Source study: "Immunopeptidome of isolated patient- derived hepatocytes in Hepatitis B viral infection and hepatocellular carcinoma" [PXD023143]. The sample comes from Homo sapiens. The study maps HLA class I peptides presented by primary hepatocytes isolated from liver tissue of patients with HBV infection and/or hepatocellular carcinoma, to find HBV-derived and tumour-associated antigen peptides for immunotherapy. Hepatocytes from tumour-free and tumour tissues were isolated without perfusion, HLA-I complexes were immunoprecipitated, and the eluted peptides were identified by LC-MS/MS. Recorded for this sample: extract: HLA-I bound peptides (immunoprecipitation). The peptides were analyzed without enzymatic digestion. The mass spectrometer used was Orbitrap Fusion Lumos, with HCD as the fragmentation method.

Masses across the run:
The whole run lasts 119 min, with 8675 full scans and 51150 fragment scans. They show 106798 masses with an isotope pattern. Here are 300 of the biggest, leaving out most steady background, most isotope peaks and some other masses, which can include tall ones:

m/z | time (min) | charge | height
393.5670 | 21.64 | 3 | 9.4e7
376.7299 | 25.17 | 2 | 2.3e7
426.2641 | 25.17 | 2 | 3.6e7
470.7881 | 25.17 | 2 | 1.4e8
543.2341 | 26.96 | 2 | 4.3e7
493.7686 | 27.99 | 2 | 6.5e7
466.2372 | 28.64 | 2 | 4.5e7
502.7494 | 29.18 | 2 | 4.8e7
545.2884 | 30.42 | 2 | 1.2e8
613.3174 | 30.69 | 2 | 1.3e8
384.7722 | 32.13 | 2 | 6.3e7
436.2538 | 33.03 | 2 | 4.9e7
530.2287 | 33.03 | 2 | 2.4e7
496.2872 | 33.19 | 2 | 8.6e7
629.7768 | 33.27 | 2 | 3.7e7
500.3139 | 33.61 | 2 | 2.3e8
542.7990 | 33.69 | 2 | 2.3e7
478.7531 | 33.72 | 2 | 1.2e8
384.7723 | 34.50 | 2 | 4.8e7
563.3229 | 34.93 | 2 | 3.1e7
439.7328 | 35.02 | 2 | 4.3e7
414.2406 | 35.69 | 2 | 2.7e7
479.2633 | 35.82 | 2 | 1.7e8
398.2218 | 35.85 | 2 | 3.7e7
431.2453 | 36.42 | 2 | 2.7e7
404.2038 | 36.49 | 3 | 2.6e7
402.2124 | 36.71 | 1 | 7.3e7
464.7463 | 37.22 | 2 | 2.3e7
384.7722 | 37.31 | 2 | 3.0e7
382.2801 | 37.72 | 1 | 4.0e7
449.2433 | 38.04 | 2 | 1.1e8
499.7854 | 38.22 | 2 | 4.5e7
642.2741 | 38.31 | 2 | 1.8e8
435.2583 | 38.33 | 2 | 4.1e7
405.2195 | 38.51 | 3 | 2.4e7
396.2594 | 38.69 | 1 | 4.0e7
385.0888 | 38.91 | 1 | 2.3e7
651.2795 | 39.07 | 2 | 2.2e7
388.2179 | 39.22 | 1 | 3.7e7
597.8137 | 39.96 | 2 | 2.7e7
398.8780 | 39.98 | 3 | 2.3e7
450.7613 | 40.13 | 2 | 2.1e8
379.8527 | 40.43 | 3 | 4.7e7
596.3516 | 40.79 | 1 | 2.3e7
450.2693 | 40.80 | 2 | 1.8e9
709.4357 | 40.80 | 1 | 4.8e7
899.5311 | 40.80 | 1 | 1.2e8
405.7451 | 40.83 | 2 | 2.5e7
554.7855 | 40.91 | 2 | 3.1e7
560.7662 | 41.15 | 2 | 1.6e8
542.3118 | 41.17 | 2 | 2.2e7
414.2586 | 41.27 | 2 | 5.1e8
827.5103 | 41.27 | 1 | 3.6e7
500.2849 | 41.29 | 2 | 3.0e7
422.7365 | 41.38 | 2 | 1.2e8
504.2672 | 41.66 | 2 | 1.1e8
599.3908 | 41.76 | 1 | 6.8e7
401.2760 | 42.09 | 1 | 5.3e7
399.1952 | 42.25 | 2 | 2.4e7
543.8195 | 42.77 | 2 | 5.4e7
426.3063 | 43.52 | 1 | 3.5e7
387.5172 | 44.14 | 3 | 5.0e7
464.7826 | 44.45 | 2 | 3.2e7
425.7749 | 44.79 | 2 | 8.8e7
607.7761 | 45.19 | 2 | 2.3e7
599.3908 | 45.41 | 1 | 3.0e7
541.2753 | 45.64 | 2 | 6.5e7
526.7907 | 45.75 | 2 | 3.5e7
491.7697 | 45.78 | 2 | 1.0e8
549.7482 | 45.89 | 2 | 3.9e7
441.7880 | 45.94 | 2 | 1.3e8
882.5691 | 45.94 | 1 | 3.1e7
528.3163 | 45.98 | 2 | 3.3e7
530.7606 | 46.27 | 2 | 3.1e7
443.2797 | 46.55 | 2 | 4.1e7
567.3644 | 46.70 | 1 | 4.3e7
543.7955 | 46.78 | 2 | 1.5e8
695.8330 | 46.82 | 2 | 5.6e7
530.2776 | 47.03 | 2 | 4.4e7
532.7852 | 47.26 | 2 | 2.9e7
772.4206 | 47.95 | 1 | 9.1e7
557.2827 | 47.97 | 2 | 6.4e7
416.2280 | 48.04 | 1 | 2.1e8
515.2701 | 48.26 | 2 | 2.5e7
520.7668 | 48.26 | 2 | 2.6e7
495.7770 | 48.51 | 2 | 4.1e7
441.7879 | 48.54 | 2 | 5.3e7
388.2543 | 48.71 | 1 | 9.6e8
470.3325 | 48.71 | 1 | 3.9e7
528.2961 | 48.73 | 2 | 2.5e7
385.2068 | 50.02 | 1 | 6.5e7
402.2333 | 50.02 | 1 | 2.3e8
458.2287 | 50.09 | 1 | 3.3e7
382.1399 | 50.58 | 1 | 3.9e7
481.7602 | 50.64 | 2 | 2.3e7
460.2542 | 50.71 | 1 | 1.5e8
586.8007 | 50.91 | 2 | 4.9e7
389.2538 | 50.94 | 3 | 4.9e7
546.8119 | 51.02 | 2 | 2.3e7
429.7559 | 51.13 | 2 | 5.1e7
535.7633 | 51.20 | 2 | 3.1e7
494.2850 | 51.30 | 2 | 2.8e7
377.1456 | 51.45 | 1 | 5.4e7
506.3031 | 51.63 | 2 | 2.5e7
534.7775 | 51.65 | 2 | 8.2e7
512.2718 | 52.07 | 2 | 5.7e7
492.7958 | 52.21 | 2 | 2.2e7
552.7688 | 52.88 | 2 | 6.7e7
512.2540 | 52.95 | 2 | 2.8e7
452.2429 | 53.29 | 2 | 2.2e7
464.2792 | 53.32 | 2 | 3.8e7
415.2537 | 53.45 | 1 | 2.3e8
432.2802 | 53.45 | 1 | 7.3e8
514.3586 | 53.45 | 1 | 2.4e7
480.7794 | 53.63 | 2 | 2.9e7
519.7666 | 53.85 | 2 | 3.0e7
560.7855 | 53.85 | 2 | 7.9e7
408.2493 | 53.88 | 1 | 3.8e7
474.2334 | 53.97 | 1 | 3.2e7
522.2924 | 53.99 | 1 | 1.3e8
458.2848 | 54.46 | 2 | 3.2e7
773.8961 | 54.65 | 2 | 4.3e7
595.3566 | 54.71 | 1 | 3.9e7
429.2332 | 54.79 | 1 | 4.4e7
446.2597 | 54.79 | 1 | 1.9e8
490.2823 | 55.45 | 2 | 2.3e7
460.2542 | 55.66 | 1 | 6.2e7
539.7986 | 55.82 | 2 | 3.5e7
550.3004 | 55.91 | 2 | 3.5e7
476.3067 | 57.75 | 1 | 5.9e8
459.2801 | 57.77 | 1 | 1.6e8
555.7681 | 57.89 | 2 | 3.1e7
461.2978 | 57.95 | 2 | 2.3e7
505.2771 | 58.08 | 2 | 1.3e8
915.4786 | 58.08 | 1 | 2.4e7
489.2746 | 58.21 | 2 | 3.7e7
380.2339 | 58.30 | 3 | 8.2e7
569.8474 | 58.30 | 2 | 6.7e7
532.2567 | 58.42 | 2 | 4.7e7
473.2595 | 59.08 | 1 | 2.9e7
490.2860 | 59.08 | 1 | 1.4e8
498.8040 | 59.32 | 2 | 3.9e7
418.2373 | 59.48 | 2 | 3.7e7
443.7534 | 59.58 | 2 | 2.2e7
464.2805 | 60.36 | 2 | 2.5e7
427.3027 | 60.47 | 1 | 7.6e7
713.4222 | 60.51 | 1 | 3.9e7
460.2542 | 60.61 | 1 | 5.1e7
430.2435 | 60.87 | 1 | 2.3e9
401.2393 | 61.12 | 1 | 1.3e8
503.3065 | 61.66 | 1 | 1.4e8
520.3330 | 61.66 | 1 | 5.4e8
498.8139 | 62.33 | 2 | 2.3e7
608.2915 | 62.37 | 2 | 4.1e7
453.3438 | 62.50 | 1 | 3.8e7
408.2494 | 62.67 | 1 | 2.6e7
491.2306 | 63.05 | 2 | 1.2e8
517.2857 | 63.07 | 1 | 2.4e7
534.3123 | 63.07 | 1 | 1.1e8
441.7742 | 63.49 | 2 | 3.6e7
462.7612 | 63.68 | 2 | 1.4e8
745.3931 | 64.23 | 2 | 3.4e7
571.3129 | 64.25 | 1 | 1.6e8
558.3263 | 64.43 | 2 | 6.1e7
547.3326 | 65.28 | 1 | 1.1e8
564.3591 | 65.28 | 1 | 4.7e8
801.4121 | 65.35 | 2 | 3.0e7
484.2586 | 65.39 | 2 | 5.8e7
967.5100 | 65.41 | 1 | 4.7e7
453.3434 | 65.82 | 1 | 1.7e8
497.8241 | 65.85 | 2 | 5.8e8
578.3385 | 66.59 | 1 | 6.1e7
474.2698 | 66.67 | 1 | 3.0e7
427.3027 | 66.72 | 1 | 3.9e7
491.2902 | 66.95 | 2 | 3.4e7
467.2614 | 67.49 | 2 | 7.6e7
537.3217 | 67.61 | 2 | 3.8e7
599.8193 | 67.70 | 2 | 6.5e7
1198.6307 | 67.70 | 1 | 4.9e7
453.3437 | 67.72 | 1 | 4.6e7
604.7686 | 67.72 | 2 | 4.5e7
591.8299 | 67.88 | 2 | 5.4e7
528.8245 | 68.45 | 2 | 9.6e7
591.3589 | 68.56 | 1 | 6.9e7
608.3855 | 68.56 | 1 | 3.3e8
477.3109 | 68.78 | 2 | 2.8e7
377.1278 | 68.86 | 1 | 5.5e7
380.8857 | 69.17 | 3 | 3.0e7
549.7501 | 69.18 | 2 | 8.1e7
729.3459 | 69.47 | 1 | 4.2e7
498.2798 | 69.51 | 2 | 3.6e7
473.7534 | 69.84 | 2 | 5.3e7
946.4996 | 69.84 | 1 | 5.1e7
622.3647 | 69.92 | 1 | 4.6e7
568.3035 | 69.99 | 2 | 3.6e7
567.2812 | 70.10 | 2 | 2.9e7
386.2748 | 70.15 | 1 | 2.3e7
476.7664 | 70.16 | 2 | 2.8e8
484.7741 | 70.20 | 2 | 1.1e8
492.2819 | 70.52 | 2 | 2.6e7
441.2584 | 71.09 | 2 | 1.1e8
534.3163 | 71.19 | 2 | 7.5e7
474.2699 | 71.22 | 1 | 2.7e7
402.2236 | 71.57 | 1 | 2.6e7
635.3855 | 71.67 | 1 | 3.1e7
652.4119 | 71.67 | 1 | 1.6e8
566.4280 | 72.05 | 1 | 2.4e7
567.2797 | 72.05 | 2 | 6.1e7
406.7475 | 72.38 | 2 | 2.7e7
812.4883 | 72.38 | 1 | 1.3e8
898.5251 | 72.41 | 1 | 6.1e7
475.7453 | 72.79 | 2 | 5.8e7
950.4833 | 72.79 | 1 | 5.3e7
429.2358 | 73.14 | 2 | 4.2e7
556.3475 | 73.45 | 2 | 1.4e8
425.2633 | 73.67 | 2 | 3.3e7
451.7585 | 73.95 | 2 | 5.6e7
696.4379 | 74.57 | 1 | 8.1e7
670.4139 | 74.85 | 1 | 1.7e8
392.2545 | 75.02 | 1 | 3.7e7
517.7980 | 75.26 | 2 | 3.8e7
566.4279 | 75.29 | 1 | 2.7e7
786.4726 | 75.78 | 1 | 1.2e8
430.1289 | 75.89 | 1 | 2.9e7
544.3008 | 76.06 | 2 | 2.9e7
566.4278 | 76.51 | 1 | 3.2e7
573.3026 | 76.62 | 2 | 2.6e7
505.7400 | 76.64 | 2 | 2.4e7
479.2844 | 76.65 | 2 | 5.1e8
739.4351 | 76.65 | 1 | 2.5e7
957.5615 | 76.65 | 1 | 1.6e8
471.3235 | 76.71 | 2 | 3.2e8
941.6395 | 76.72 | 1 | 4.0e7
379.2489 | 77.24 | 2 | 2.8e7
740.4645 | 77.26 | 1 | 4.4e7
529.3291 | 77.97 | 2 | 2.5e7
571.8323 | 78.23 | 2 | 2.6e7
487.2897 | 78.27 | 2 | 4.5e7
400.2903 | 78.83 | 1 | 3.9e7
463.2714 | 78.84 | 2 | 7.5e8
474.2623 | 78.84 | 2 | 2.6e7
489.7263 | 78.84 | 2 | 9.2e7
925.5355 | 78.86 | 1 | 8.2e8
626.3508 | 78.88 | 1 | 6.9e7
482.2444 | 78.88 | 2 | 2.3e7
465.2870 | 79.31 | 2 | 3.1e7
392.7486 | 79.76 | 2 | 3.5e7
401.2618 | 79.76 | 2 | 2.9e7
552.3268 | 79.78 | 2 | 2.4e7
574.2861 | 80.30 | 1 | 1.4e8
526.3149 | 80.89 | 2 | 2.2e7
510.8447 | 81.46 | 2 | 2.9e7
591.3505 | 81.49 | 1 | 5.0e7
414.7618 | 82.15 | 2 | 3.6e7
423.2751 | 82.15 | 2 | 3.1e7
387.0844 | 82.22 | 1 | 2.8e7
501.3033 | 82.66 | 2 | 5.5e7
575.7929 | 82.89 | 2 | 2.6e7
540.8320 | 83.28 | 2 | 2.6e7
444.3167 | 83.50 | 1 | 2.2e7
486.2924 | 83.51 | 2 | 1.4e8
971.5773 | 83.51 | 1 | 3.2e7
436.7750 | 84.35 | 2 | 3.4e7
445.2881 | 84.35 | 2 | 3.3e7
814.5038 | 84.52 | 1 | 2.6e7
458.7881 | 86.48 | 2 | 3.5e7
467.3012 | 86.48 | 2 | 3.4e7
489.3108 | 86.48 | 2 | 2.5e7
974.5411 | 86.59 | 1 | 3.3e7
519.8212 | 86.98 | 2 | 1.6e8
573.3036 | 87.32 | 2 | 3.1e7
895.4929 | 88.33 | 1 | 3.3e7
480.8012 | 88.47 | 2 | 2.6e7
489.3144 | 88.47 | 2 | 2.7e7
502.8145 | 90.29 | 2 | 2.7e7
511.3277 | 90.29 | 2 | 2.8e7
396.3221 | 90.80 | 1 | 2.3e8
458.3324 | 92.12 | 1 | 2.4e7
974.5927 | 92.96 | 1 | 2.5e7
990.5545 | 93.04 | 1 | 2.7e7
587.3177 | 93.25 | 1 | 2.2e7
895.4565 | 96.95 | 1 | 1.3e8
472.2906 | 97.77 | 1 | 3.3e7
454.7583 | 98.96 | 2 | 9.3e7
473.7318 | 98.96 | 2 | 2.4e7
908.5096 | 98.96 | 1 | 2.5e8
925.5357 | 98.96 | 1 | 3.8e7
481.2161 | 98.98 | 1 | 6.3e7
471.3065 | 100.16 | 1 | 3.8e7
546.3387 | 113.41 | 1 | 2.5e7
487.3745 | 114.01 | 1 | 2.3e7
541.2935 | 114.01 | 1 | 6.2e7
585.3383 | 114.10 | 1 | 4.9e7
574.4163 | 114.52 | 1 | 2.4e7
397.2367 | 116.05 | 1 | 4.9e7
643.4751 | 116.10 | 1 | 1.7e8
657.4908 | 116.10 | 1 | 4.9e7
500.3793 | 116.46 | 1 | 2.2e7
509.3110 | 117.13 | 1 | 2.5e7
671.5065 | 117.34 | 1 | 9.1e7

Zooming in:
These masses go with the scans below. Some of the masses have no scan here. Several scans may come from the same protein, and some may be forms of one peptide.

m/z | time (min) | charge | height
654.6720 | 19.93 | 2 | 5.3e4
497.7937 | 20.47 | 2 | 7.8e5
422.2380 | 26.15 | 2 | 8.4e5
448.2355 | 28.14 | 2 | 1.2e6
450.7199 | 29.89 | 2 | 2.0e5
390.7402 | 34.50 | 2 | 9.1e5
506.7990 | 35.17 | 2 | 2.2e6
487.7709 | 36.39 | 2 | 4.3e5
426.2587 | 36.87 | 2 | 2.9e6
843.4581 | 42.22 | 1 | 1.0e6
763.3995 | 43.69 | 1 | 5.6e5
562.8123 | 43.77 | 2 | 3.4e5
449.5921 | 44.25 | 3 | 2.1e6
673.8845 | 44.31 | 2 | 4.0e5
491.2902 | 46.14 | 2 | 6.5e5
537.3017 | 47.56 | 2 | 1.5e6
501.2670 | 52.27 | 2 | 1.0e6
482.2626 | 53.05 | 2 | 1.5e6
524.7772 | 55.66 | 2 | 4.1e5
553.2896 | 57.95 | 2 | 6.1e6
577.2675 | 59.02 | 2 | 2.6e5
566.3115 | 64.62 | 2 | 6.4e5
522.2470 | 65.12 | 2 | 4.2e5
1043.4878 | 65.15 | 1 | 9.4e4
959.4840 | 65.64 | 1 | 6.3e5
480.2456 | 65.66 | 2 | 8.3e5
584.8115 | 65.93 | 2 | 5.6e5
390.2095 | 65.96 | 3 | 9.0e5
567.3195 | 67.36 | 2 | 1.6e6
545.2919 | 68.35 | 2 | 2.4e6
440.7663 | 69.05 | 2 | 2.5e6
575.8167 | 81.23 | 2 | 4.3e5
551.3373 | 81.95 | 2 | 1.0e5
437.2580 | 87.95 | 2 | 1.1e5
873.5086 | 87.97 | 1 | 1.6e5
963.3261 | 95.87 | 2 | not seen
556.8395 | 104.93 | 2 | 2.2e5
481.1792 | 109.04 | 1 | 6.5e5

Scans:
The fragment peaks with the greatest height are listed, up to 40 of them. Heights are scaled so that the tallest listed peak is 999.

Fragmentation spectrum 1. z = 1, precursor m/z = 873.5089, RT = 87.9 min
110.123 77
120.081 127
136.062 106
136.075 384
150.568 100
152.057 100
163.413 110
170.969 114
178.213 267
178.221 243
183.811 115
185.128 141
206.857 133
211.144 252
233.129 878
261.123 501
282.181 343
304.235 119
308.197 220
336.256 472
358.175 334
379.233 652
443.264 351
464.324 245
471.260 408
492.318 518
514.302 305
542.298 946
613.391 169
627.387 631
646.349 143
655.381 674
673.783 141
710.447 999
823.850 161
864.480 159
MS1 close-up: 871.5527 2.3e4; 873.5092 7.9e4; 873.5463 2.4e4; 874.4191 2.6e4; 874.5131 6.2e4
Peak annotations: immonium Y at 136.075, int LA at 185.128, int PL at 211.144, a(2) at 233.129, b(2) at 261.123, int PLA at 282.181, int PPL at 308.197, b(3) at 358.175, int PPLA at 379.233, a(4) at 443.264, b(4) at 471.260, int PPLAI at 492.318, a(5) at 514.302, b(5) at 542.298, y(6) at 613.391, a(6) at 627.387, b(6) at 655.381, y(7) at 710.447
Putative peptide: YPPLAISL - 99%

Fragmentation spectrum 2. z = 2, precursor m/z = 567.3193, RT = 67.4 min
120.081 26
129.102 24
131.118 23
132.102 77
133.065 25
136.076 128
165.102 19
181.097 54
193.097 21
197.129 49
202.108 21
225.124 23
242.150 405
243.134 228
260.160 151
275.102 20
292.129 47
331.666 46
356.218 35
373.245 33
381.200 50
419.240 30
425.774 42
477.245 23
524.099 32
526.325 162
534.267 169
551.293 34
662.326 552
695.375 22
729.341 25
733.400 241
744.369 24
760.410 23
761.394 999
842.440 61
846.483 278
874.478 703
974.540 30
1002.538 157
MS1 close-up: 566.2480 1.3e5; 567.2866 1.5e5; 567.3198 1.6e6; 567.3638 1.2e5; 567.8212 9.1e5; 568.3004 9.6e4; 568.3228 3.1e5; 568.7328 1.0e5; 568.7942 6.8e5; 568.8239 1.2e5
Peak annotations: y(1) at 132.102, immonium Y at 136.076, y(2)-H2O at 242.150, y(2)-NH3 at 243.134, y(2) at 260.160, b(5)(2+) at 331.666, y(3)-NH3 at 356.218, y(3) at 373.245, b(6)(2+) at 381.200, b(3) at 419.240, b(4) at 534.267, b(5) at 662.326, a(6) at 733.400, b(6)-NH3 at 744.369, b(6) at 761.394, a(7) at 846.483, b(7) at 874.478, a(8) at 974.540, b(8) at 1002.538
Putative peptide: RYVDQVLQL - 99%

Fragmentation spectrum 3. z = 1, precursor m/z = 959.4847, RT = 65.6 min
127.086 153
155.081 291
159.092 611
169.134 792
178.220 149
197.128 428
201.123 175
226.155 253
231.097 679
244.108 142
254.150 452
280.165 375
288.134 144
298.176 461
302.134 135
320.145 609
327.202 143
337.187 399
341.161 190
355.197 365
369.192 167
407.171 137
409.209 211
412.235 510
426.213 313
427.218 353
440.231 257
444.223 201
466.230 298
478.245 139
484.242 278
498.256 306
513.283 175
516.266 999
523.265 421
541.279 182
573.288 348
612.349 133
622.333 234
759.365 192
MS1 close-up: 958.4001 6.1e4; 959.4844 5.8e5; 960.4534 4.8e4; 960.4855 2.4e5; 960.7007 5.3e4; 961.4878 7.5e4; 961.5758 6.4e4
Peak annotations: immonium W at 159.092, b(2) at 201.123, int GPV at 254.150, int PVT-H2O at 280.165, int PVT at 298.176, y(3)-H2O at 302.134, y(3) at 320.145, int WGP at 341.161, int GPVT at 355.197, b(4)-H2O at 426.213, int PVTE at 427.218, int WGPV at 440.231, b(4) at 444.223, y(5)-H2O at 498.256, a(5) at 513.283, y(5) at 516.266, b(5)-H2O at 523.265, b(5) at 541.279, y(6) at 573.288, b(6)-H2O at 622.333, y(7) at 759.365
Putative peptide: VTWGPVTEA - 98%

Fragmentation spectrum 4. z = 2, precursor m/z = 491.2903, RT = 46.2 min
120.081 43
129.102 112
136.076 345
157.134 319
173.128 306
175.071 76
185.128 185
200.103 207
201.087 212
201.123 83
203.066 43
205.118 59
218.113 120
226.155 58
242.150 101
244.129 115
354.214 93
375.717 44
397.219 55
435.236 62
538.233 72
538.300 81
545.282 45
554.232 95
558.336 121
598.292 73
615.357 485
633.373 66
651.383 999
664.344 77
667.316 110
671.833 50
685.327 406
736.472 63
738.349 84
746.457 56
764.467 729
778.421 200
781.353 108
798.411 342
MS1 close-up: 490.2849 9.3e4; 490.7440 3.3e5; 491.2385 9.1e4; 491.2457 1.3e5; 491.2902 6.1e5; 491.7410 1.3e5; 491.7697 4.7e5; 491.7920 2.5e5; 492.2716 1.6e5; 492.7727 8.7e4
Peak annotations: y(2)-H2O at 200.103, y(2)-NH3 at 201.087, y(2) at 218.113, b(2) at 226.155, b(3) at 354.214, b(5) at 538.300, b(6)-H2O at 633.373, b(6) at 651.383, a(7) at 736.472, b(7)-H2O at 746.457, b(7) at 764.467
Putative peptide: KPQPSILQA - 99%
Further peaks fit a co-eluting peptide: ALISNSHQL [z=2] - b(2) at 185.128, y(3) at 397.219, y(5) at 598.292, y(6) at 685.327, y(7) at 798.411

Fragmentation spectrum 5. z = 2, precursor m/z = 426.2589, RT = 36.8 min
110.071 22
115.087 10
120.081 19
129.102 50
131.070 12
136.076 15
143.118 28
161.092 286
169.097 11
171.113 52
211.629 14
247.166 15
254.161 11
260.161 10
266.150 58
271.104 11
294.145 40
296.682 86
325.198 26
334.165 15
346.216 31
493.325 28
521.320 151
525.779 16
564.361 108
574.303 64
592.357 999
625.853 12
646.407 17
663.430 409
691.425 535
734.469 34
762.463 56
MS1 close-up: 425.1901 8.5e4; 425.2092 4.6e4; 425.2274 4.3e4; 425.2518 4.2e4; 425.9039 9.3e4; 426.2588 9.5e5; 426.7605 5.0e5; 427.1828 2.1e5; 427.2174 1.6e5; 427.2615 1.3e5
Peak annotations: int VA-CO at 143.118, y(2) at 161.092, int PA at 169.097, int VA at 171.113, b(4)(2+) at 211.629, b(2) at 254.161, y(3) at 260.161, int PAP at 266.150, b(6)(2+) at 296.682, b(3) at 325.198, b(7)(2+) at 346.216, a(5) at 493.325, b(5) at 521.320, a(6) at 564.361, b(6) at 592.357, a(7) at 663.430, b(7) at 691.425, a(8) at 734.469, b(8) at 762.463
Putative peptide: RPAPVAVAA - 99%

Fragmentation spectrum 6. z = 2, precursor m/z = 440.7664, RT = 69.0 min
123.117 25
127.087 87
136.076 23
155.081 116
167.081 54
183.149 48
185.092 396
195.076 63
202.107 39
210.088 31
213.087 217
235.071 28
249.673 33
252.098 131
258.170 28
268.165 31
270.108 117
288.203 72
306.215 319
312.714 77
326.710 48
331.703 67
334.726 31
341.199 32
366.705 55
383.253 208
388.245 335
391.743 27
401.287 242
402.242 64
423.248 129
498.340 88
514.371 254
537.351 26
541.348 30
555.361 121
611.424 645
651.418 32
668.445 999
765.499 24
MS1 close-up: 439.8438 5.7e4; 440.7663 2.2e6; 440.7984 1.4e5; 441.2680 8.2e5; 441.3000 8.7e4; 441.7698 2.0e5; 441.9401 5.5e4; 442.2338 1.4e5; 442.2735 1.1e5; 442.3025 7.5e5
Peak annotations: int PG-CO at 127.087, int PG at 155.081, a(2) at 185.092, b(2)-H2O at 195.076, b(2) at 213.087, b(3)-H2O at 252.098, int GPI at 268.165, b(3) at 270.108, y(2) at 288.203, y(5)(2+) at 306.215, y(6)(2+) at 334.726, b(7)-NH3(2+) at 366.705, y(7)(2+) at 383.253, y(3) at 401.287, y(4) at 514.371, y(5) at 611.424, y(6)-NH3 at 651.418, y(6) at 668.445, y(7) at 765.499
Putative peptide: DPGPILRI - 99%

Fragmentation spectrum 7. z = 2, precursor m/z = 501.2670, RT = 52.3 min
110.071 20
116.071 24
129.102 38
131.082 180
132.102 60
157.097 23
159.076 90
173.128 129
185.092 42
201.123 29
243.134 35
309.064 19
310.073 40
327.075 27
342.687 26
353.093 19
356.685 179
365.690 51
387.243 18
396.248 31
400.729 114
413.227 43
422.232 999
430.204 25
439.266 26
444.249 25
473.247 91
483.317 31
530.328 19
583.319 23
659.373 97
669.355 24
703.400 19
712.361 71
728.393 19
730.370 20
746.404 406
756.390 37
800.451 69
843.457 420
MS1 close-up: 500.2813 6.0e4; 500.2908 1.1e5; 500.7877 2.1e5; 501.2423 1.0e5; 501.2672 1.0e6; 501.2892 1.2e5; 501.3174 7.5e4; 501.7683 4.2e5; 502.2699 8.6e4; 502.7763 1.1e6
Peak annotations: a(2) at 131.082, y(1) at 132.102, int PS-CO at 157.097, b(2) at 159.076, int PS at 185.092, y(2)-H2O at 243.134, y(7)-H2O(2+) at 413.227, y(7)(2+) at 422.232, y(4) at 530.328, int PSERL at 583.319, y(5) at 659.373, int PSERLE at 712.361, y(6)-H2O at 728.393, y(6) at 746.404, y(7) at 843.457
Putative peptide: SAPSERLEL - 99%

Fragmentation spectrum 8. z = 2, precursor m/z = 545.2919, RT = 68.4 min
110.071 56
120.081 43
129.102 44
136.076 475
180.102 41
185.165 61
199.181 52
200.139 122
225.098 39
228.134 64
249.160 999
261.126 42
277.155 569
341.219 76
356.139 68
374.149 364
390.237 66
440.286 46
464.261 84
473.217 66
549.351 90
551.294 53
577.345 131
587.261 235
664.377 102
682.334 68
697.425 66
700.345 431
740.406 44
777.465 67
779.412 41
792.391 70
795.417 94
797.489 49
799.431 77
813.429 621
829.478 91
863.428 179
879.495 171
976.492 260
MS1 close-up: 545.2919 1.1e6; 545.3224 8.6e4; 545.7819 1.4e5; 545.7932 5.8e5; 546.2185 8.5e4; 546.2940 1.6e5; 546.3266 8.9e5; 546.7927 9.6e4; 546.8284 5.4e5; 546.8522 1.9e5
Peak annotations: immonium H at 110.071, immonium Y at 136.076, int IN-CO at 200.139, int HS at 225.098, int IN at 228.134, a(2) at 249.160, b(2) at 277.155, int IIN at 341.219, y(3)-H2O at 356.139, y(3) at 374.149, b(3) at 390.237, int IINV at 440.286, int INVH at 464.261, y(4) at 473.217, y(5) at 587.261, y(6)-H2O at 682.334, y(6) at 700.345, y(7)-H2O at 795.417, y(7) at 813.429, y(8) at 976.492
Putative peptide: IYIINVHSM - 99%

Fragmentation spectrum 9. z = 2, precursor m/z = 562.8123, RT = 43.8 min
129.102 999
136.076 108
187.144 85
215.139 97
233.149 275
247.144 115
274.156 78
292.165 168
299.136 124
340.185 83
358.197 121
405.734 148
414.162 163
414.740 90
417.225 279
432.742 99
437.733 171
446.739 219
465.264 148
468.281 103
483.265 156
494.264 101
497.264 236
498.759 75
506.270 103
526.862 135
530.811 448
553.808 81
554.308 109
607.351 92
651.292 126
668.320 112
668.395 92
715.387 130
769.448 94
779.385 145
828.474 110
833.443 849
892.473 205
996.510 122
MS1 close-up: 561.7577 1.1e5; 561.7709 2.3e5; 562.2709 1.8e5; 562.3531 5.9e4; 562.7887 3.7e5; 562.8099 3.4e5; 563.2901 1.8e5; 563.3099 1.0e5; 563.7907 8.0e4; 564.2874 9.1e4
Peak annotations: immonium Y at 136.076, y(2)-H2O at 215.139, y(2) at 233.149, b(3) at 417.225, b(7)-H2O(2+) at 437.733, b(7)(2+) at 446.739, b(8)(2+) at 497.264, precursor-CH4SO(2+) at 530.811, precursor-H2O(2+) at 553.808, precursor-H2O(2+) iso1 at 554.308, b(5) at 651.292, b(6)-CH4SO at 715.387, b(6) at 779.385, b(7)-CH4SO at 828.474, b(7) at 892.473
Putative peptide: RPYSM(ox)KLTI - 99%
Further peaks fit a co-eluting peptide: KYPEIKSLM(ox) [z=2] - b(2) at 292.165, y(4) at 494.264, y(5) at 607.351, y(7) at 833.443, y(8) at 996.510

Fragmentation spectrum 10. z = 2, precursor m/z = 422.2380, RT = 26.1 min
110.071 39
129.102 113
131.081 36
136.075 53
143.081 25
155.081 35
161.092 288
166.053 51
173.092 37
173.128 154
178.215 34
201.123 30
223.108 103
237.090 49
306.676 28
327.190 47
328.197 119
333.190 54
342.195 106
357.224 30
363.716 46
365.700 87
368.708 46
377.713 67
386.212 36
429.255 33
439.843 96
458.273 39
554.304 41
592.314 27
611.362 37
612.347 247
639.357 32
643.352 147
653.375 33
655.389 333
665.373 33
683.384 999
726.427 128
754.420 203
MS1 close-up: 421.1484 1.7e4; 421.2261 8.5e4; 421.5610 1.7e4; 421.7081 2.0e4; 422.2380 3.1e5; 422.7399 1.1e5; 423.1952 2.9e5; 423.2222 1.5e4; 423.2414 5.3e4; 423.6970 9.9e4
Peak annotations: y(2)-H2O at 143.081, int PG at 155.081, y(2) at 161.092, a(2) at 173.128, b(2) at 201.123, b(6)(2+) at 306.676, b(7)-H2O(2+) at 333.190, b(7)(2+) at 342.195, b(3) at 357.224, b(8)-H2O(2+) at 368.708, b(8)(2+) at 377.713, b(4) at 458.273, b(6) at 612.347, y(7) at 643.352, a(7) at 655.389, b(7)-H2O at 665.373, b(7) at 683.384, a(8) at 726.427, b(8) at 754.420
Putative peptide: TVRTPGAAA - 99%

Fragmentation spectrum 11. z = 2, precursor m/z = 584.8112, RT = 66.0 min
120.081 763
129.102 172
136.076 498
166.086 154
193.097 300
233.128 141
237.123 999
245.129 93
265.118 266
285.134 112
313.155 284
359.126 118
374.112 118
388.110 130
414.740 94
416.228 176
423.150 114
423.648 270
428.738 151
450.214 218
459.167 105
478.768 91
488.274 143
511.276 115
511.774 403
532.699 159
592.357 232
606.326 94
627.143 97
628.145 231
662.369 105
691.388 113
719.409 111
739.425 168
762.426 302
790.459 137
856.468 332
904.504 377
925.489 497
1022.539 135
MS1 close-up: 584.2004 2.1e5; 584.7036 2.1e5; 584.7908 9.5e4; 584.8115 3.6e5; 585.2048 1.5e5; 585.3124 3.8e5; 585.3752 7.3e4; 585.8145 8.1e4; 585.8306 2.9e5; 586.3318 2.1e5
Peak annotations: immonium F at 120.081, immonium Y at 136.076, y(1) at 166.086, a(2) at 237.123, b(4)-H2O(2+) at 245.129, b(2) at 265.118, int HF at 285.134, y(2) at 313.155, b(7)(2+) at 428.738, y(3) at 450.214, b(5) at 606.326, y(5) at 662.369, b(6) at 719.409, y(6) at 790.459, b(7) at 856.468, y(7) at 904.504
Putative peptide: TYNKVLHFF - 99%

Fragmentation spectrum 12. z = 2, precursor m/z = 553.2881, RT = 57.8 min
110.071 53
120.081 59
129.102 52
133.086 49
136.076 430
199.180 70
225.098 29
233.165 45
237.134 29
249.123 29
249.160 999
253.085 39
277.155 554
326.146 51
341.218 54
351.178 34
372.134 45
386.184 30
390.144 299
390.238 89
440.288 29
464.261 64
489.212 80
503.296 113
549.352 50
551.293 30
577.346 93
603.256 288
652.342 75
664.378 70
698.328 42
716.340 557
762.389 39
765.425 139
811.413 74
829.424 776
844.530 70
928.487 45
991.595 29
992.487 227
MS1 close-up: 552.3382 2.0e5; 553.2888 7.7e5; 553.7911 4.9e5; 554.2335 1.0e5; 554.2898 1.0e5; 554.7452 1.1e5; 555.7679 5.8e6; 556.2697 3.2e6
Compared with scan 8, this peptide measures about 15.99 Da heavier. The peaks in common include that scan's b(2) and b(3). Moved by the same mass: that scan's y(3) to 390.144, y(4) to 489.212, y(5) to 603.256, y(6) to 716.340, y(7) to 829.424.
Peak annotations: immonium H at 110.071, immonium Y at 136.076, int HS at 225.098, int VH at 237.134, a(2) at 249.160, y(2) at 253.085, b(2) at 277.155, y(3)-CH4SO at 326.146, int IIN at 341.218, int NVH at 351.178, y(3)-H2O at 372.134, y(3) at 390.144, b(3) at 390.238, int IINV at 440.288, int INVH at 464.261, y(4) at 489.212, y(5) at 603.256, y(6)-CH4SO at 652.342, y(6)-H2O at 698.328, y(6) at 716.340, y(7)-CH4SO at 765.425, y(7)-H2O at 811.413, y(7) at 829.424, y(8)-CH4SO at 928.487, y(8) at 992.487
Putative peptide: IYIINVHSM(ox) - 99%

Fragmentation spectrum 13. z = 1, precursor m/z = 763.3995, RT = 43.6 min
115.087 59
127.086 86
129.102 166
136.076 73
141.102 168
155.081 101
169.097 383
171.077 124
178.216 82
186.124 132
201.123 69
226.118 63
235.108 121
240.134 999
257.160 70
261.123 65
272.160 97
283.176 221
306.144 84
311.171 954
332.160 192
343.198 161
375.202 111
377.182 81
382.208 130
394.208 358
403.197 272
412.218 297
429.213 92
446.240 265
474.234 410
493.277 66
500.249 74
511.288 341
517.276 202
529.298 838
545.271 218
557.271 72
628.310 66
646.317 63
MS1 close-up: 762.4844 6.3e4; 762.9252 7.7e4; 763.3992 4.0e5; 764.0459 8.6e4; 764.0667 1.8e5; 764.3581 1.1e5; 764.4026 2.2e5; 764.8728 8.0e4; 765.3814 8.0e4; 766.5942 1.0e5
Peak annotations: immonium Y at 136.076, y(2)-H2O at 201.123, b(2) at 235.108, int APA at 240.134, y(3)-H2O at 272.160, int APAA at 311.171, b(3) at 332.160, y(4)-H2O at 343.198, a(4) at 375.202, b(4) at 403.197, int PAAAT at 412.218, a(5) at 446.240, b(5) at 474.234, y(6)-H2O at 511.288, a(6) at 517.276, y(6) at 529.298, b(6) at 545.271, b(7)-H2O at 628.310, b(7) at 646.317
Putative peptide: YAPAAATV - 99%

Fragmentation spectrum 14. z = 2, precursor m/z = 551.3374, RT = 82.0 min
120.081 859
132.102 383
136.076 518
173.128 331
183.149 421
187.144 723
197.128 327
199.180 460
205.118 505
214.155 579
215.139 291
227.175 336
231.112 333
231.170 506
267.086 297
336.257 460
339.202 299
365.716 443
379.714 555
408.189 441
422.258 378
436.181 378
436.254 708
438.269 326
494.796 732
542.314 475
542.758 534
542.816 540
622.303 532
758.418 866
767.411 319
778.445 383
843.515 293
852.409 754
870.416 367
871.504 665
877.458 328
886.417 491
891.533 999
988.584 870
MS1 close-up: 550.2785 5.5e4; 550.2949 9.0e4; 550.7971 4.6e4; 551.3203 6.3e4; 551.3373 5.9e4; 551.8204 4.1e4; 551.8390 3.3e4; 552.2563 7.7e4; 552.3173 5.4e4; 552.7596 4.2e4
Peak annotations: immonium Y at 136.076, a(2) at 183.149, y(2) at 231.170, b(6)(2+) at 379.714, b(7)(2+) at 436.254, y(8)(2+) at 494.796, b(6) at 758.418, y(6) at 778.445, a(7) at 843.515, b(7) at 871.504, y(7) at 891.533, y(8) at 988.584
Putative peptide: LPLDRYILV - 99%

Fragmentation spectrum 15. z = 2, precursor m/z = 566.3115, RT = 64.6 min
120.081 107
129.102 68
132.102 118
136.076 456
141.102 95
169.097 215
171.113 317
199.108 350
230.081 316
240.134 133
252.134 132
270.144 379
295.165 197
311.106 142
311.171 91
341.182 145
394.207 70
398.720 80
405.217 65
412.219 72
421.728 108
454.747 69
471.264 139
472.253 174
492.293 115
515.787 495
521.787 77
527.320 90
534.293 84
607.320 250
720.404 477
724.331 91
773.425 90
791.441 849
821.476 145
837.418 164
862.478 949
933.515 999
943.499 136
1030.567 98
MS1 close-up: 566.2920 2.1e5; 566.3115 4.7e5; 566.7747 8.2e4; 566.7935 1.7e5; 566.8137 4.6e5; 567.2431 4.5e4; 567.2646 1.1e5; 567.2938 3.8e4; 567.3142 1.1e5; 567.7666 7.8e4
Peak annotations: immonium F at 120.081, int PA-CO at 141.102, int PA at 169.097, a(2) at 171.113, b(2) at 199.108, int PAA at 240.134, b(3)-H2O at 252.134, b(3) at 270.144, int PAAA at 311.171, b(4) at 341.182, b(5)-H2O at 394.207, b(8)(2+) at 398.720, b(5) at 412.219, b(9)(2+) at 472.253, y(4) at 492.293, y(10)(2+) at 515.787, b(10)(2+) at 521.787, y(5) at 607.320, y(6) at 720.404, y(7)-H2O at 773.425, y(7) at 791.441, y(8) at 862.478, y(9) at 933.515, b(9) at 943.499, y(10) at 1030.567
Putative peptide: TPAAALDRFVA - 99%

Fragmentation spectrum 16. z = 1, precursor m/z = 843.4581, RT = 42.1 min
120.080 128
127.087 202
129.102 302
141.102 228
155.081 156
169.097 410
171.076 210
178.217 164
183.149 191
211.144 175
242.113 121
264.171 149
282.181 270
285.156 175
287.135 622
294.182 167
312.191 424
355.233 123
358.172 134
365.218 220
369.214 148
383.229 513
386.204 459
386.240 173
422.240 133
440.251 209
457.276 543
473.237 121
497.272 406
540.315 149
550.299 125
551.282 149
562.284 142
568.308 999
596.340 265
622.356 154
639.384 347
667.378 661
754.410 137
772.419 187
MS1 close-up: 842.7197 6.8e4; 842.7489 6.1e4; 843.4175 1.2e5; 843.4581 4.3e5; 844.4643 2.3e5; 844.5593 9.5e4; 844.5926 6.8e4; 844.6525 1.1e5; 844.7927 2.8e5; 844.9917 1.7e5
Peak annotations: a(2) at 141.102, b(2) at 169.097, int PI-CO at 183.149, int PI at 211.144, b(3) at 282.181, int GQV at 285.156, int TGQ at 287.135, int PIT-H2O at 294.182, int PIT at 312.191, a(4) at 355.233, b(4)-H2O at 365.218, int PITG at 369.214, b(4) at 383.229, y(4)-H2O at 386.204, b(5)-H2O at 422.240, b(5) at 440.251, int PITGQ at 497.272, a(6) at 540.315, b(6)-H2O at 550.299, b(6)-NH3 at 551.282, y(6) at 562.284, b(6) at 568.308, int PITGQV at 596.340, a(7) at 639.384, b(7) at 667.378, b(8) at 754.410, y(8) at 772.419
Putative peptide: APITGQVSA - 99%

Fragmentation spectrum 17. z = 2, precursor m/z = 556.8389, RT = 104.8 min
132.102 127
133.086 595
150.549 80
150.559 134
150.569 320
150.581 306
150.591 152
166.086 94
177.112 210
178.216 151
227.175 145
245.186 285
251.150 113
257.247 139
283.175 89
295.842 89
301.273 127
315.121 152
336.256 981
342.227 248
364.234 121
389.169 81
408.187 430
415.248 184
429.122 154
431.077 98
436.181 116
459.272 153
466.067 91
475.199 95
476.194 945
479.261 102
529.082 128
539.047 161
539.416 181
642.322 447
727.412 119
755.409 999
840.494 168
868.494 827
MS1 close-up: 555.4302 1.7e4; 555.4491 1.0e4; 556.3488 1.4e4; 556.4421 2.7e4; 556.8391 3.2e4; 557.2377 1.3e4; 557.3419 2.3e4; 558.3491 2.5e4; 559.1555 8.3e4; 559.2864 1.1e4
Peak annotations: y(1) at 132.102, y(2)-H2O at 227.175, y(2) at 245.186, b(2) at 251.150, b(3) at 364.234, b(4) at 479.261, b(5) at 642.322, a(6) at 727.412, b(6) at 755.409, a(7) at 840.494, b(7) at 868.494
Putative peptide: HLIDYLLLL - 99%

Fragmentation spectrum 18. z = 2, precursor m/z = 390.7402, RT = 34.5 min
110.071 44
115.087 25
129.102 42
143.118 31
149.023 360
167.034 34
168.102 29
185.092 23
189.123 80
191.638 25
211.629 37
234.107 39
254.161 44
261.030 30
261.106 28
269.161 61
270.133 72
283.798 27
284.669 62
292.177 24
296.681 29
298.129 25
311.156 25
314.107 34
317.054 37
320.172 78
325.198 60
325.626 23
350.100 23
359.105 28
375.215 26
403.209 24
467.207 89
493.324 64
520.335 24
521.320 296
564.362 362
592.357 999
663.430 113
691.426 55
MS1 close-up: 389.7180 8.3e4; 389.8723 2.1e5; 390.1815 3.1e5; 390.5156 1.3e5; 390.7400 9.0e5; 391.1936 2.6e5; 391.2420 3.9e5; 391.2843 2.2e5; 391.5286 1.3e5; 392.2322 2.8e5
Relative to scan 5, the neutral mass is about 71.04 Da lighter. Recurring here: that scan's b(2), b(3), b(4)(2+), b(5), b(6), b(6)(2+) and b(7). Moved by the same mass: scan 5's y(3) to 189.123 (y(2) here).
Peak annotations: y(2) at 189.123, b(4)(2+) at 211.629, b(2) at 254.161, b(6)(2+) at 296.681, b(3) at 325.198, a(5) at 493.324, b(5) at 521.320, a(6) at 564.362, b(6) at 592.357, a(7) at 663.430, b(7) at 691.426
Putative peptide: RPAPVAVA - 90%

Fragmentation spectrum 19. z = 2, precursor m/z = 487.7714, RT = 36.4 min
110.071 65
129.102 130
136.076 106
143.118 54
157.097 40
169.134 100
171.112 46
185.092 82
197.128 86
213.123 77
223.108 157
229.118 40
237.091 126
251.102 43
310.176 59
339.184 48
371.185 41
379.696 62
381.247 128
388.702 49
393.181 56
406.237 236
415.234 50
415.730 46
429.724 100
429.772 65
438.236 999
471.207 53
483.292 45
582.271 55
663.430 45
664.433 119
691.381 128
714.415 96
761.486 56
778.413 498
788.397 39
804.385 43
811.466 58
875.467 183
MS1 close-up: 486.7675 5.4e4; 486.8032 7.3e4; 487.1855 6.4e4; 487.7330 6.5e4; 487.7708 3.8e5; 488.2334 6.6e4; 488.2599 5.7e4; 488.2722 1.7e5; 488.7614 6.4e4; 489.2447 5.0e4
Peak annotations: int PS-CO at 157.097, a(2) at 169.134, int PS at 185.092, b(2) at 197.128, y(2)-NH3 at 229.118, y(3) at 393.181, y(8)-CH4SO(2+) at 406.237, y(8)-NH3(2+) at 429.724, y(8)(2+) at 438.236, int PSGKI at 483.292, y(6) at 691.381, y(7)-CH4SO at 714.415, y(7) at 778.413, y(8)-CH4SO at 811.466, y(8) at 875.467
Putative peptide: VPSGKIM(ox)QV - 99%

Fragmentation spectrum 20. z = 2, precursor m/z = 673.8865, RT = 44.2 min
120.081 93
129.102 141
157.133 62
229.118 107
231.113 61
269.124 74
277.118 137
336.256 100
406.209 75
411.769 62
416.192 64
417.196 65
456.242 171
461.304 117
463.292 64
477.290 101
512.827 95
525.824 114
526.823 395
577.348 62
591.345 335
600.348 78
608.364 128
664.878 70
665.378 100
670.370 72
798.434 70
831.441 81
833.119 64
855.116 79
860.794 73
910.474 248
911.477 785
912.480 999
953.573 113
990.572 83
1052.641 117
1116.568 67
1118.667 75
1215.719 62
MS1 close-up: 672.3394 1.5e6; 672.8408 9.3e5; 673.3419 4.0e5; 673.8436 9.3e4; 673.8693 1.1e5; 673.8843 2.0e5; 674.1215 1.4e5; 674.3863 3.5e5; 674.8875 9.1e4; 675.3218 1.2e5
Peak annotations: immonium F at 120.081, y(2)-H2O at 277.118, b(8)(2+) at 477.290, b(9)(2+) at 526.823, b(10)(2+) at 591.345, y(10)(2+) at 608.364, precursor-H2O(2+) at 664.878, precursor-H2O(2+) iso1 at 665.378, b(8) at 953.573, y(8) at 990.572, b(9) at 1052.641, y(9) at 1118.667, y(10) at 1215.719
Putative peptide: MPKKRQALVEF - 99%

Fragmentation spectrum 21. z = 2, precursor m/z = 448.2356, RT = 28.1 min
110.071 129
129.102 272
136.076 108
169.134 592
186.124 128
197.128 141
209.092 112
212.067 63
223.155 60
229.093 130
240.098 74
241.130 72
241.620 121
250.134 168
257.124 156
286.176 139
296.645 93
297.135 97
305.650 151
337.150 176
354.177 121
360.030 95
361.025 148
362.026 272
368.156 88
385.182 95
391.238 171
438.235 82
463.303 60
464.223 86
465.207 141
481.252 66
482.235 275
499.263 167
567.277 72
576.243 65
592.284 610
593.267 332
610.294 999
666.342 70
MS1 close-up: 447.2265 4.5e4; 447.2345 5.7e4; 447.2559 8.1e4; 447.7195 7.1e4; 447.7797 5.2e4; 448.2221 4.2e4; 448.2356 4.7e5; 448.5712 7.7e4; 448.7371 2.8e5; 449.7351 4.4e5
Peak annotations: none made
Putative peptide: no confident match

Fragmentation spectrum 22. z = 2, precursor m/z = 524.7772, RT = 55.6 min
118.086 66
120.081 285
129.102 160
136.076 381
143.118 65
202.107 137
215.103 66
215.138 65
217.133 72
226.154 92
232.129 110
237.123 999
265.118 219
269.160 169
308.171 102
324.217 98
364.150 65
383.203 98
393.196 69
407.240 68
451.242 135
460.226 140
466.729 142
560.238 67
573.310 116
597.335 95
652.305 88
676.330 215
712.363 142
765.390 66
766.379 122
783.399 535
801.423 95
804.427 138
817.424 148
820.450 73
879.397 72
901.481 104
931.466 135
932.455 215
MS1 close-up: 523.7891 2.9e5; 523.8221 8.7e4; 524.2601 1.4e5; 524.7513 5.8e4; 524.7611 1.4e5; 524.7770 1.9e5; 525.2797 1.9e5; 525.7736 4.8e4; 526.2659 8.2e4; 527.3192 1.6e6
Peak annotations: y(1) at 118.086, immonium F at 120.081, immonium Y at 136.076, y(2)-NH3 at 215.103, a(2) at 217.133, y(2) at 232.129, y(8)(2+) at 451.242, y(6) at 676.330, y(7) at 804.427, b(7) at 817.424, y(8) at 901.481, b(8) at 931.466
Putative peptide: FPKPPSYNV - 99%
Further peaks fit a co-eluting peptide: TYADTLNHL [z=2] - b(2) at 265.118, y(2) at 269.160, y(3) at 383.203, y(5) at 597.335, y(6) at 712.363, y(7) at 783.399

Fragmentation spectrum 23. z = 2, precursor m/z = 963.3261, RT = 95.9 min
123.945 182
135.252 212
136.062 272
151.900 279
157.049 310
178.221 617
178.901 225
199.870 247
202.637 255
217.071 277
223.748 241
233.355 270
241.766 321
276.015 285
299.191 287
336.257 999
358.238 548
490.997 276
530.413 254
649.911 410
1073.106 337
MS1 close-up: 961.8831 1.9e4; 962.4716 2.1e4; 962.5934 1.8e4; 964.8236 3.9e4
Peak annotations: none made
Putative peptide: no confident match

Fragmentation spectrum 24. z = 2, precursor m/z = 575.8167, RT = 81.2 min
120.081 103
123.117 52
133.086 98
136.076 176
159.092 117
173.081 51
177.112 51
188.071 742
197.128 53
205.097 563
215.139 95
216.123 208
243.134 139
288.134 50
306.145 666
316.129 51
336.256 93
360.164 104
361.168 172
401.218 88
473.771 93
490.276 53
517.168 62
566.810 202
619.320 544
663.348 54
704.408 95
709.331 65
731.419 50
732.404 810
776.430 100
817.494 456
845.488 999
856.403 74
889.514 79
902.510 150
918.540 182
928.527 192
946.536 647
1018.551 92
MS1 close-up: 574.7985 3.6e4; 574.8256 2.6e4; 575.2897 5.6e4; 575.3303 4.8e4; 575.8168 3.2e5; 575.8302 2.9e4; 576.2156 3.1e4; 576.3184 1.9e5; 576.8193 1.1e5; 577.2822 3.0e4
Peak annotations: immonium Y at 136.076, immonium W at 159.092, int LT-H2O at 197.128, y(1) at 205.097, int LT at 215.139, int EI at 243.134, y(2)-H2O at 288.134, y(2) at 306.145, y(3)-H2O at 401.218, b(8)(2+) at 473.771, b(4) at 490.276, precursor-H2O(2+) at 566.810, b(5) at 619.320, a(6) at 704.408, b(6) at 732.404, a(7) at 817.494, b(7) at 845.488, a(8) at 918.540, b(8)-H2O at 928.527, b(8) at 946.536
Putative peptide: RYAVEILTW - 95%
Further peaks fit a co-eluting peptide: RYLETILEI [z=2] - b(5) at 663.348, b(6) at 776.430, b(7) at 889.514, b(8) at 1018.551

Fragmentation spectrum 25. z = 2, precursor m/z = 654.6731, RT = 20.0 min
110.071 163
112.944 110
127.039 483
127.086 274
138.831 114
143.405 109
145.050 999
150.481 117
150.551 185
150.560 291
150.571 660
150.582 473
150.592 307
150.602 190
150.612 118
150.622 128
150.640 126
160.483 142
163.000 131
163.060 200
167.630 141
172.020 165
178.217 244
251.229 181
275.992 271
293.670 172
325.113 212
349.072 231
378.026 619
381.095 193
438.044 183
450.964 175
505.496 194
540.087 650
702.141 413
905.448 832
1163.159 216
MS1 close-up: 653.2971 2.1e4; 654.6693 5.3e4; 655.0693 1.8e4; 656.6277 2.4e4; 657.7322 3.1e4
Peak annotations: none made
Putative peptide: not identified

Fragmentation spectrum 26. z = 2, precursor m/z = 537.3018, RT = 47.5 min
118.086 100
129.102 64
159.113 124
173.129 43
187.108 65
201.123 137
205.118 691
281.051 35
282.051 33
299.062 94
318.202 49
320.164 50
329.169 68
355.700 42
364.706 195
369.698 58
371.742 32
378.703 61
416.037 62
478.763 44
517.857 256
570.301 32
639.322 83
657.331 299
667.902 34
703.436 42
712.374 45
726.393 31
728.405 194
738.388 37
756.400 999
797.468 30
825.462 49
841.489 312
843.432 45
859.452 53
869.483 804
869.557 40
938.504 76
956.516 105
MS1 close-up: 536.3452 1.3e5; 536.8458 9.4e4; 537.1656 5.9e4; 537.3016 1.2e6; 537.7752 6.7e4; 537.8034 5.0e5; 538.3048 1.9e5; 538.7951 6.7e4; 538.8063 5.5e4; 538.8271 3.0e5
Peak annotations: y(1) at 118.086, int IS-CO at 173.129, y(2)-H2O at 187.108, int IS at 201.123, y(2) at 205.118, y(3) at 318.202, b(6)-H2O(2+) at 320.164, b(6)(2+) at 329.169, b(7)-H2O(2+) at 369.698, b(7)(2+) at 378.703, b(9)(2+) at 478.763, b(5) at 570.301, b(6)-H2O at 639.322, b(6) at 657.331, a(7) at 728.405, b(7)-H2O at 738.388, b(7) at 756.400, a(8) at 841.489, b(8) at 869.483, b(9)-H2O at 938.504, b(9) at 956.516
Putative peptide: TPRTNSVISV - 90%; NRIDASVLSV - 10%

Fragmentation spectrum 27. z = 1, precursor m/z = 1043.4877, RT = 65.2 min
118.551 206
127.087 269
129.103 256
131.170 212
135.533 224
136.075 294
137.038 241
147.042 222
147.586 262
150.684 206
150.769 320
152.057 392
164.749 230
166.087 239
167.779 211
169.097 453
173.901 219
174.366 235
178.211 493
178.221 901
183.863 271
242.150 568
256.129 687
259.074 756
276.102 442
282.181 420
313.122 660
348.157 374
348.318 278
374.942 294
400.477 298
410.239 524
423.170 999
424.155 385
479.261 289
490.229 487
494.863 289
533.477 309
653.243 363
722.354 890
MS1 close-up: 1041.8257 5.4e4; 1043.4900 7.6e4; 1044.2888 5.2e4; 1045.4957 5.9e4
Peak annotations: immonium Y at 136.075, y(1) at 166.087, y(2) at 313.122, y(3)-H2O at 423.170, b(5) at 490.229, y(6) at 722.354
Putative peptide: AYSPAIQM(ox)F - 98%

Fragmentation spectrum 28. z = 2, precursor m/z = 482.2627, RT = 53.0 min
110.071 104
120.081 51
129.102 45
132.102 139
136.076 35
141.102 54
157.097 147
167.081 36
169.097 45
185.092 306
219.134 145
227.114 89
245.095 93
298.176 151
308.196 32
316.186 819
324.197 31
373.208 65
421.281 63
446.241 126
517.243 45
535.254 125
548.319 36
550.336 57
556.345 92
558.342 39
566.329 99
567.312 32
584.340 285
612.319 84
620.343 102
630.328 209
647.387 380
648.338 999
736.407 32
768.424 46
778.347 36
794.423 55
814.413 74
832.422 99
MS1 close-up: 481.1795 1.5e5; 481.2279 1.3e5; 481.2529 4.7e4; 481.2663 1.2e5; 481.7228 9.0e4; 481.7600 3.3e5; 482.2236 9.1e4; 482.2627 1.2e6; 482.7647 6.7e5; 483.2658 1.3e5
Peak annotations: y(1) at 132.102, int PS-CO at 157.097, int PS-H2O at 167.081, int PS at 185.092, y(2) at 219.134, y(3)-H2O at 298.176, y(3) at 316.186, int ASTL at 373.208, b(5)-H2O at 517.243, b(5) at 535.254, b(6)-CH4SO at 584.340, a(6) at 620.343, b(6)-H2O at 630.328, b(6) at 648.338, b(8)-CH4SO at 768.424, b(8)-H2O at 814.413, b(8) at 832.422
Putative peptide: KM(ox)ASTLPSL - 99%
Further peaks fit a co-eluting peptide: APM(ox)PPIIHA [z=2] - b(2) at 169.097, y(2) at 227.114, y(5) at 550.336, y(6) at 647.387, b(7) at 736.407, y(7) at 794.423

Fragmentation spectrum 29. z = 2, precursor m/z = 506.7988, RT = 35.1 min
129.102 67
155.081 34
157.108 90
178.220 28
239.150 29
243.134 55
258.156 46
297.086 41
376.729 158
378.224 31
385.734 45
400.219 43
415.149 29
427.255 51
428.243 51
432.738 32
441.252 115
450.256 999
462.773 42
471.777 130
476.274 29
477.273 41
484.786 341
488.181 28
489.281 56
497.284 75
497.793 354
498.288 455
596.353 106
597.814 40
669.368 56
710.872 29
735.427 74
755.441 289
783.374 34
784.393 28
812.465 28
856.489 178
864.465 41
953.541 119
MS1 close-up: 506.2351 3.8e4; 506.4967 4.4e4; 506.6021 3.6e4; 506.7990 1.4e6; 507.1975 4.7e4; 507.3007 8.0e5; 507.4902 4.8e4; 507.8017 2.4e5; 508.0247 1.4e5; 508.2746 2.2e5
Peak annotations: y(2)-H2O at 243.134, b(2) at 258.156, b(7)(2+) at 376.729, y(7)(2+) at 378.224, y(3)-NH3 at 400.219, b(8)-NH3(2+) at 432.738, b(8)(2+) at 441.252, b(5) at 497.284, precursor-H2O(2+) at 497.793, precursor-NH3(2+) at 498.288, b(6) at 596.353, b(7)-NH3 at 735.427, y(7) at 755.441, y(8) at 856.489, b(8)-NH3 at 864.465
Putative peptide: RTPAAVREL - 99%

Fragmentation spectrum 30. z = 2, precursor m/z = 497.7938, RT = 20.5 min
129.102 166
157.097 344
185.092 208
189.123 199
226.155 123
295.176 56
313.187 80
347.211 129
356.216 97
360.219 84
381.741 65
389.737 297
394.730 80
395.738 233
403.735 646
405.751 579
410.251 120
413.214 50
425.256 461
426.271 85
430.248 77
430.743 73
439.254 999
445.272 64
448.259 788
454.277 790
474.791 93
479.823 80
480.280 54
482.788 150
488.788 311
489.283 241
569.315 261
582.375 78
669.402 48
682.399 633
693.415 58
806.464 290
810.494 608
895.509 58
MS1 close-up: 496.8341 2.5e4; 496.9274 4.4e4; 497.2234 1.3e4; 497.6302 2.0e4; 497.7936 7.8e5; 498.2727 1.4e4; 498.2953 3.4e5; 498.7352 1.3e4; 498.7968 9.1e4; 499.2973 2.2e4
Peak annotations: a(2) at 157.097, b(2) at 185.092, y(2) at 189.123, int PK at 226.155, b(3)-H2O at 295.176, b(3) at 313.187, b(7)-H2O(2+) at 394.730, b(7)(2+) at 403.735, y(7)(2+) at 405.751, y(4) at 413.214, b(4) at 426.271, b(8)-H2O(2+) at 430.248, b(8)-NH3(2+) at 430.743, b(8)(2+) at 439.254, y(8)-H2O(2+) at 445.272, y(8)(2+) at 454.277, precursor-H2O(2+) at 488.788, precursor-NH3(2+) at 489.283, y(5) at 569.315, b(5) at 582.375, b(6) at 669.402, y(6) at 682.399, b(7) at 806.464, y(7) at 810.494
Putative peptide: SPKIRSHAV - 99%

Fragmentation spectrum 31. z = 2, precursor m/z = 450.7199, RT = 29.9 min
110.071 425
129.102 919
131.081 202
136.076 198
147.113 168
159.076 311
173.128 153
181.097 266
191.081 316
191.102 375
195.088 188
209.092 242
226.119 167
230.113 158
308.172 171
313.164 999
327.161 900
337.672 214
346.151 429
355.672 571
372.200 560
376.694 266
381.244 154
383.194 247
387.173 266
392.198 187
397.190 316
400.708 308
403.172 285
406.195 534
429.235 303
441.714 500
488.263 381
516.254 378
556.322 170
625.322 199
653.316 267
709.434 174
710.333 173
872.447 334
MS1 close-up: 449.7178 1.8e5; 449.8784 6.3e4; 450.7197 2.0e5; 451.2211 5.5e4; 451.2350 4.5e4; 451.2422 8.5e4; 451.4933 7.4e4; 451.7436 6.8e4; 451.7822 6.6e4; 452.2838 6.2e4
Peak annotations: immonium H at 110.071, int GT-CO at 131.081, int GT at 159.076, a(2) at 181.097, b(2)-H2O at 191.081, y(2) at 191.102, int HG at 195.088, b(2) at 209.092, y(3)-H2O at 230.113, int HGI at 308.172, b(6)(2+) at 327.161, y(7)-H2O(2+) at 337.672, b(3) at 346.151, b(7)(2+) at 355.672, b(8)-H2O(2+) at 397.190, b(4) at 403.172, b(8)(2+) at 406.195, precursor-H2O(2+) at 441.714, a(5) at 488.263, b(5) at 516.254, a(6) at 625.322, b(6) at 653.316, b(7) at 710.333
Putative peptide: (pyro)-QPHGIHGTA - 99%

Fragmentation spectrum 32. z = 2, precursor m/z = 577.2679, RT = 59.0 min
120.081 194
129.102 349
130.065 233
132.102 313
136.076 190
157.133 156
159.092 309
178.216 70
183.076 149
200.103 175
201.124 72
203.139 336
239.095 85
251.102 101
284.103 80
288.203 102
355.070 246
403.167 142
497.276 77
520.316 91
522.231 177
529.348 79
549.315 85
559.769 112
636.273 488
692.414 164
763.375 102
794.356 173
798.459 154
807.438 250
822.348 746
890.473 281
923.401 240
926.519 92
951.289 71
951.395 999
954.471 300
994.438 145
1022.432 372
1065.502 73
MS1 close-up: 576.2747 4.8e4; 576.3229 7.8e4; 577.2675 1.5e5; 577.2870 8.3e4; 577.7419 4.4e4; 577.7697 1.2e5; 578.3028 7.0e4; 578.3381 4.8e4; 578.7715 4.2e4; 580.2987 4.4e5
Peak annotations: y(1) at 132.102, immonium Y at 136.076, immonium W at 159.092, y(2) at 203.139, int YS at 251.102, b(6)-NH3(2+) at 403.167, b(4) at 522.231, b(5) at 636.273, a(6) at 794.356, b(6) at 822.348, a(7) at 923.401, b(7) at 951.395, a(8) at 994.438, b(8) at 1022.432
Putative peptide: RYSDNWEAI - 99%

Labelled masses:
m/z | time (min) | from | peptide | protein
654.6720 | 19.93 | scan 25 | unassigned | -
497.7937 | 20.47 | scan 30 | SPKIRSHAV | TNPO1
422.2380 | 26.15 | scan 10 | TVRTPGAAA | A1BG
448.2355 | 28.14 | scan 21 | unassigned | -
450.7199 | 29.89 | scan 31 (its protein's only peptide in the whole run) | (pyro)-QPHGIHGTA | PPP1R8 (rests on one peptide)
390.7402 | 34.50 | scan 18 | RPAPVAVA | ZFR
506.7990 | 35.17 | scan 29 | RTPAAVREL | ANP32B
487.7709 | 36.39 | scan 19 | VPSGKIM(ox)QV | ASAH1
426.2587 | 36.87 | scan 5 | RPAPVAVAA | ZFR
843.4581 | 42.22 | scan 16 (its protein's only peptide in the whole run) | APITGQVSA | MBD2 (rests on one peptide)
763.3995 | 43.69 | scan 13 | YAPAAATV | ZFR
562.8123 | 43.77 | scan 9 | RPYSM(ox)KLTI | SEC24D
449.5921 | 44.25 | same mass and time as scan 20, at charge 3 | MPKKRQALVEF | HNRNPL
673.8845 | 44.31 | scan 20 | MPKKRQALVEF | HNRNPL
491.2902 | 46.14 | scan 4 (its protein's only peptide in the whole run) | KPQPSILQA | SCAF8 (rests on one peptide)
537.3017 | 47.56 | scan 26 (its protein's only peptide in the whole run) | TPRTNSVISV | DLC1 (rests on one peptide)
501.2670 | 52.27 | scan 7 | SAPSERLEL | A1BG
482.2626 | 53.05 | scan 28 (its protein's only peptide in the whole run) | KM(ox)ASTLPSL | FOXO1 (rests on one peptide)
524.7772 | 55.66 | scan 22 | FPKPPSYNV | NDFIP1
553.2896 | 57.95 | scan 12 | IYIINVHSM(ox) | DENND3
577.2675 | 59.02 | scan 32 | RYSDNWEAI | IGF2R
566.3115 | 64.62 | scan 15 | TPAAALDRFVA | OAS3
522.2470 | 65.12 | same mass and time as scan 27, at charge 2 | AYSPAIQM(ox)F | UGGT2
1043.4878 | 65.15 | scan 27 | AYSPAIQM(ox)F | UGGT2
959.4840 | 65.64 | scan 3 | VTWGPVTEA | A1BG
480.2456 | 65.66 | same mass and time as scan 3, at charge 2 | VTWGPVTEA | A1BG
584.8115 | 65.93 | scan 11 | TYNKVLHFF | SEC24D
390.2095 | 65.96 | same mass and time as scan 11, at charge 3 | TYNKVLHFF | SEC24D
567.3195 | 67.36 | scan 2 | RYVDQVLQL | IGF2R
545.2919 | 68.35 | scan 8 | IYIINVHSM | DENND3
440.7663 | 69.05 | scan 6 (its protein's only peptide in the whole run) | DPGPILRI | TRANK1 (rests on one peptide)
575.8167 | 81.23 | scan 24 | RYAVEILTW | UBR2
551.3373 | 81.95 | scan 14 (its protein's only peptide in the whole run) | LPLDRYILV | NDST1 (rests on one peptide)
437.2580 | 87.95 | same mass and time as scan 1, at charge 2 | YPPLAISL | CUX1
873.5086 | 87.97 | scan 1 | YPPLAISL | CUX1
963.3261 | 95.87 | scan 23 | unassigned | -
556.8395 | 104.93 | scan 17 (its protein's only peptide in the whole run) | HLIDYLLLL | SERPINA4 (rests on one peptide)
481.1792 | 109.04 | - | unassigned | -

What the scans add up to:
- Scans 2 and 32: 2 peptides of Cation-independent mannose-6-phosphate receptor (IGF2R, P11717). These scans cover residues 1386-1394 and 1582-1590 of its 2491 residues.
- Scans 3, 7 and 10: 3 peptides of Alpha-1B-glycoprotein (A1BG, P04217). These scans cover residues 13-21, 386-394 and 445-453 of its 495 residues.
- Scans 5, 13 and 18: 3 peptides of Zinc finger RNA-binding protein (ZFR, Q96KR1). These scans cover residues 80-87 and 91-99 of its 1074 residues.
- Scans 9 and 11: 2 peptides of Protein transport protein Sec24D (SEC24D, O94855). These scans cover residues 489-497 and 981-989 of its 1032 residues.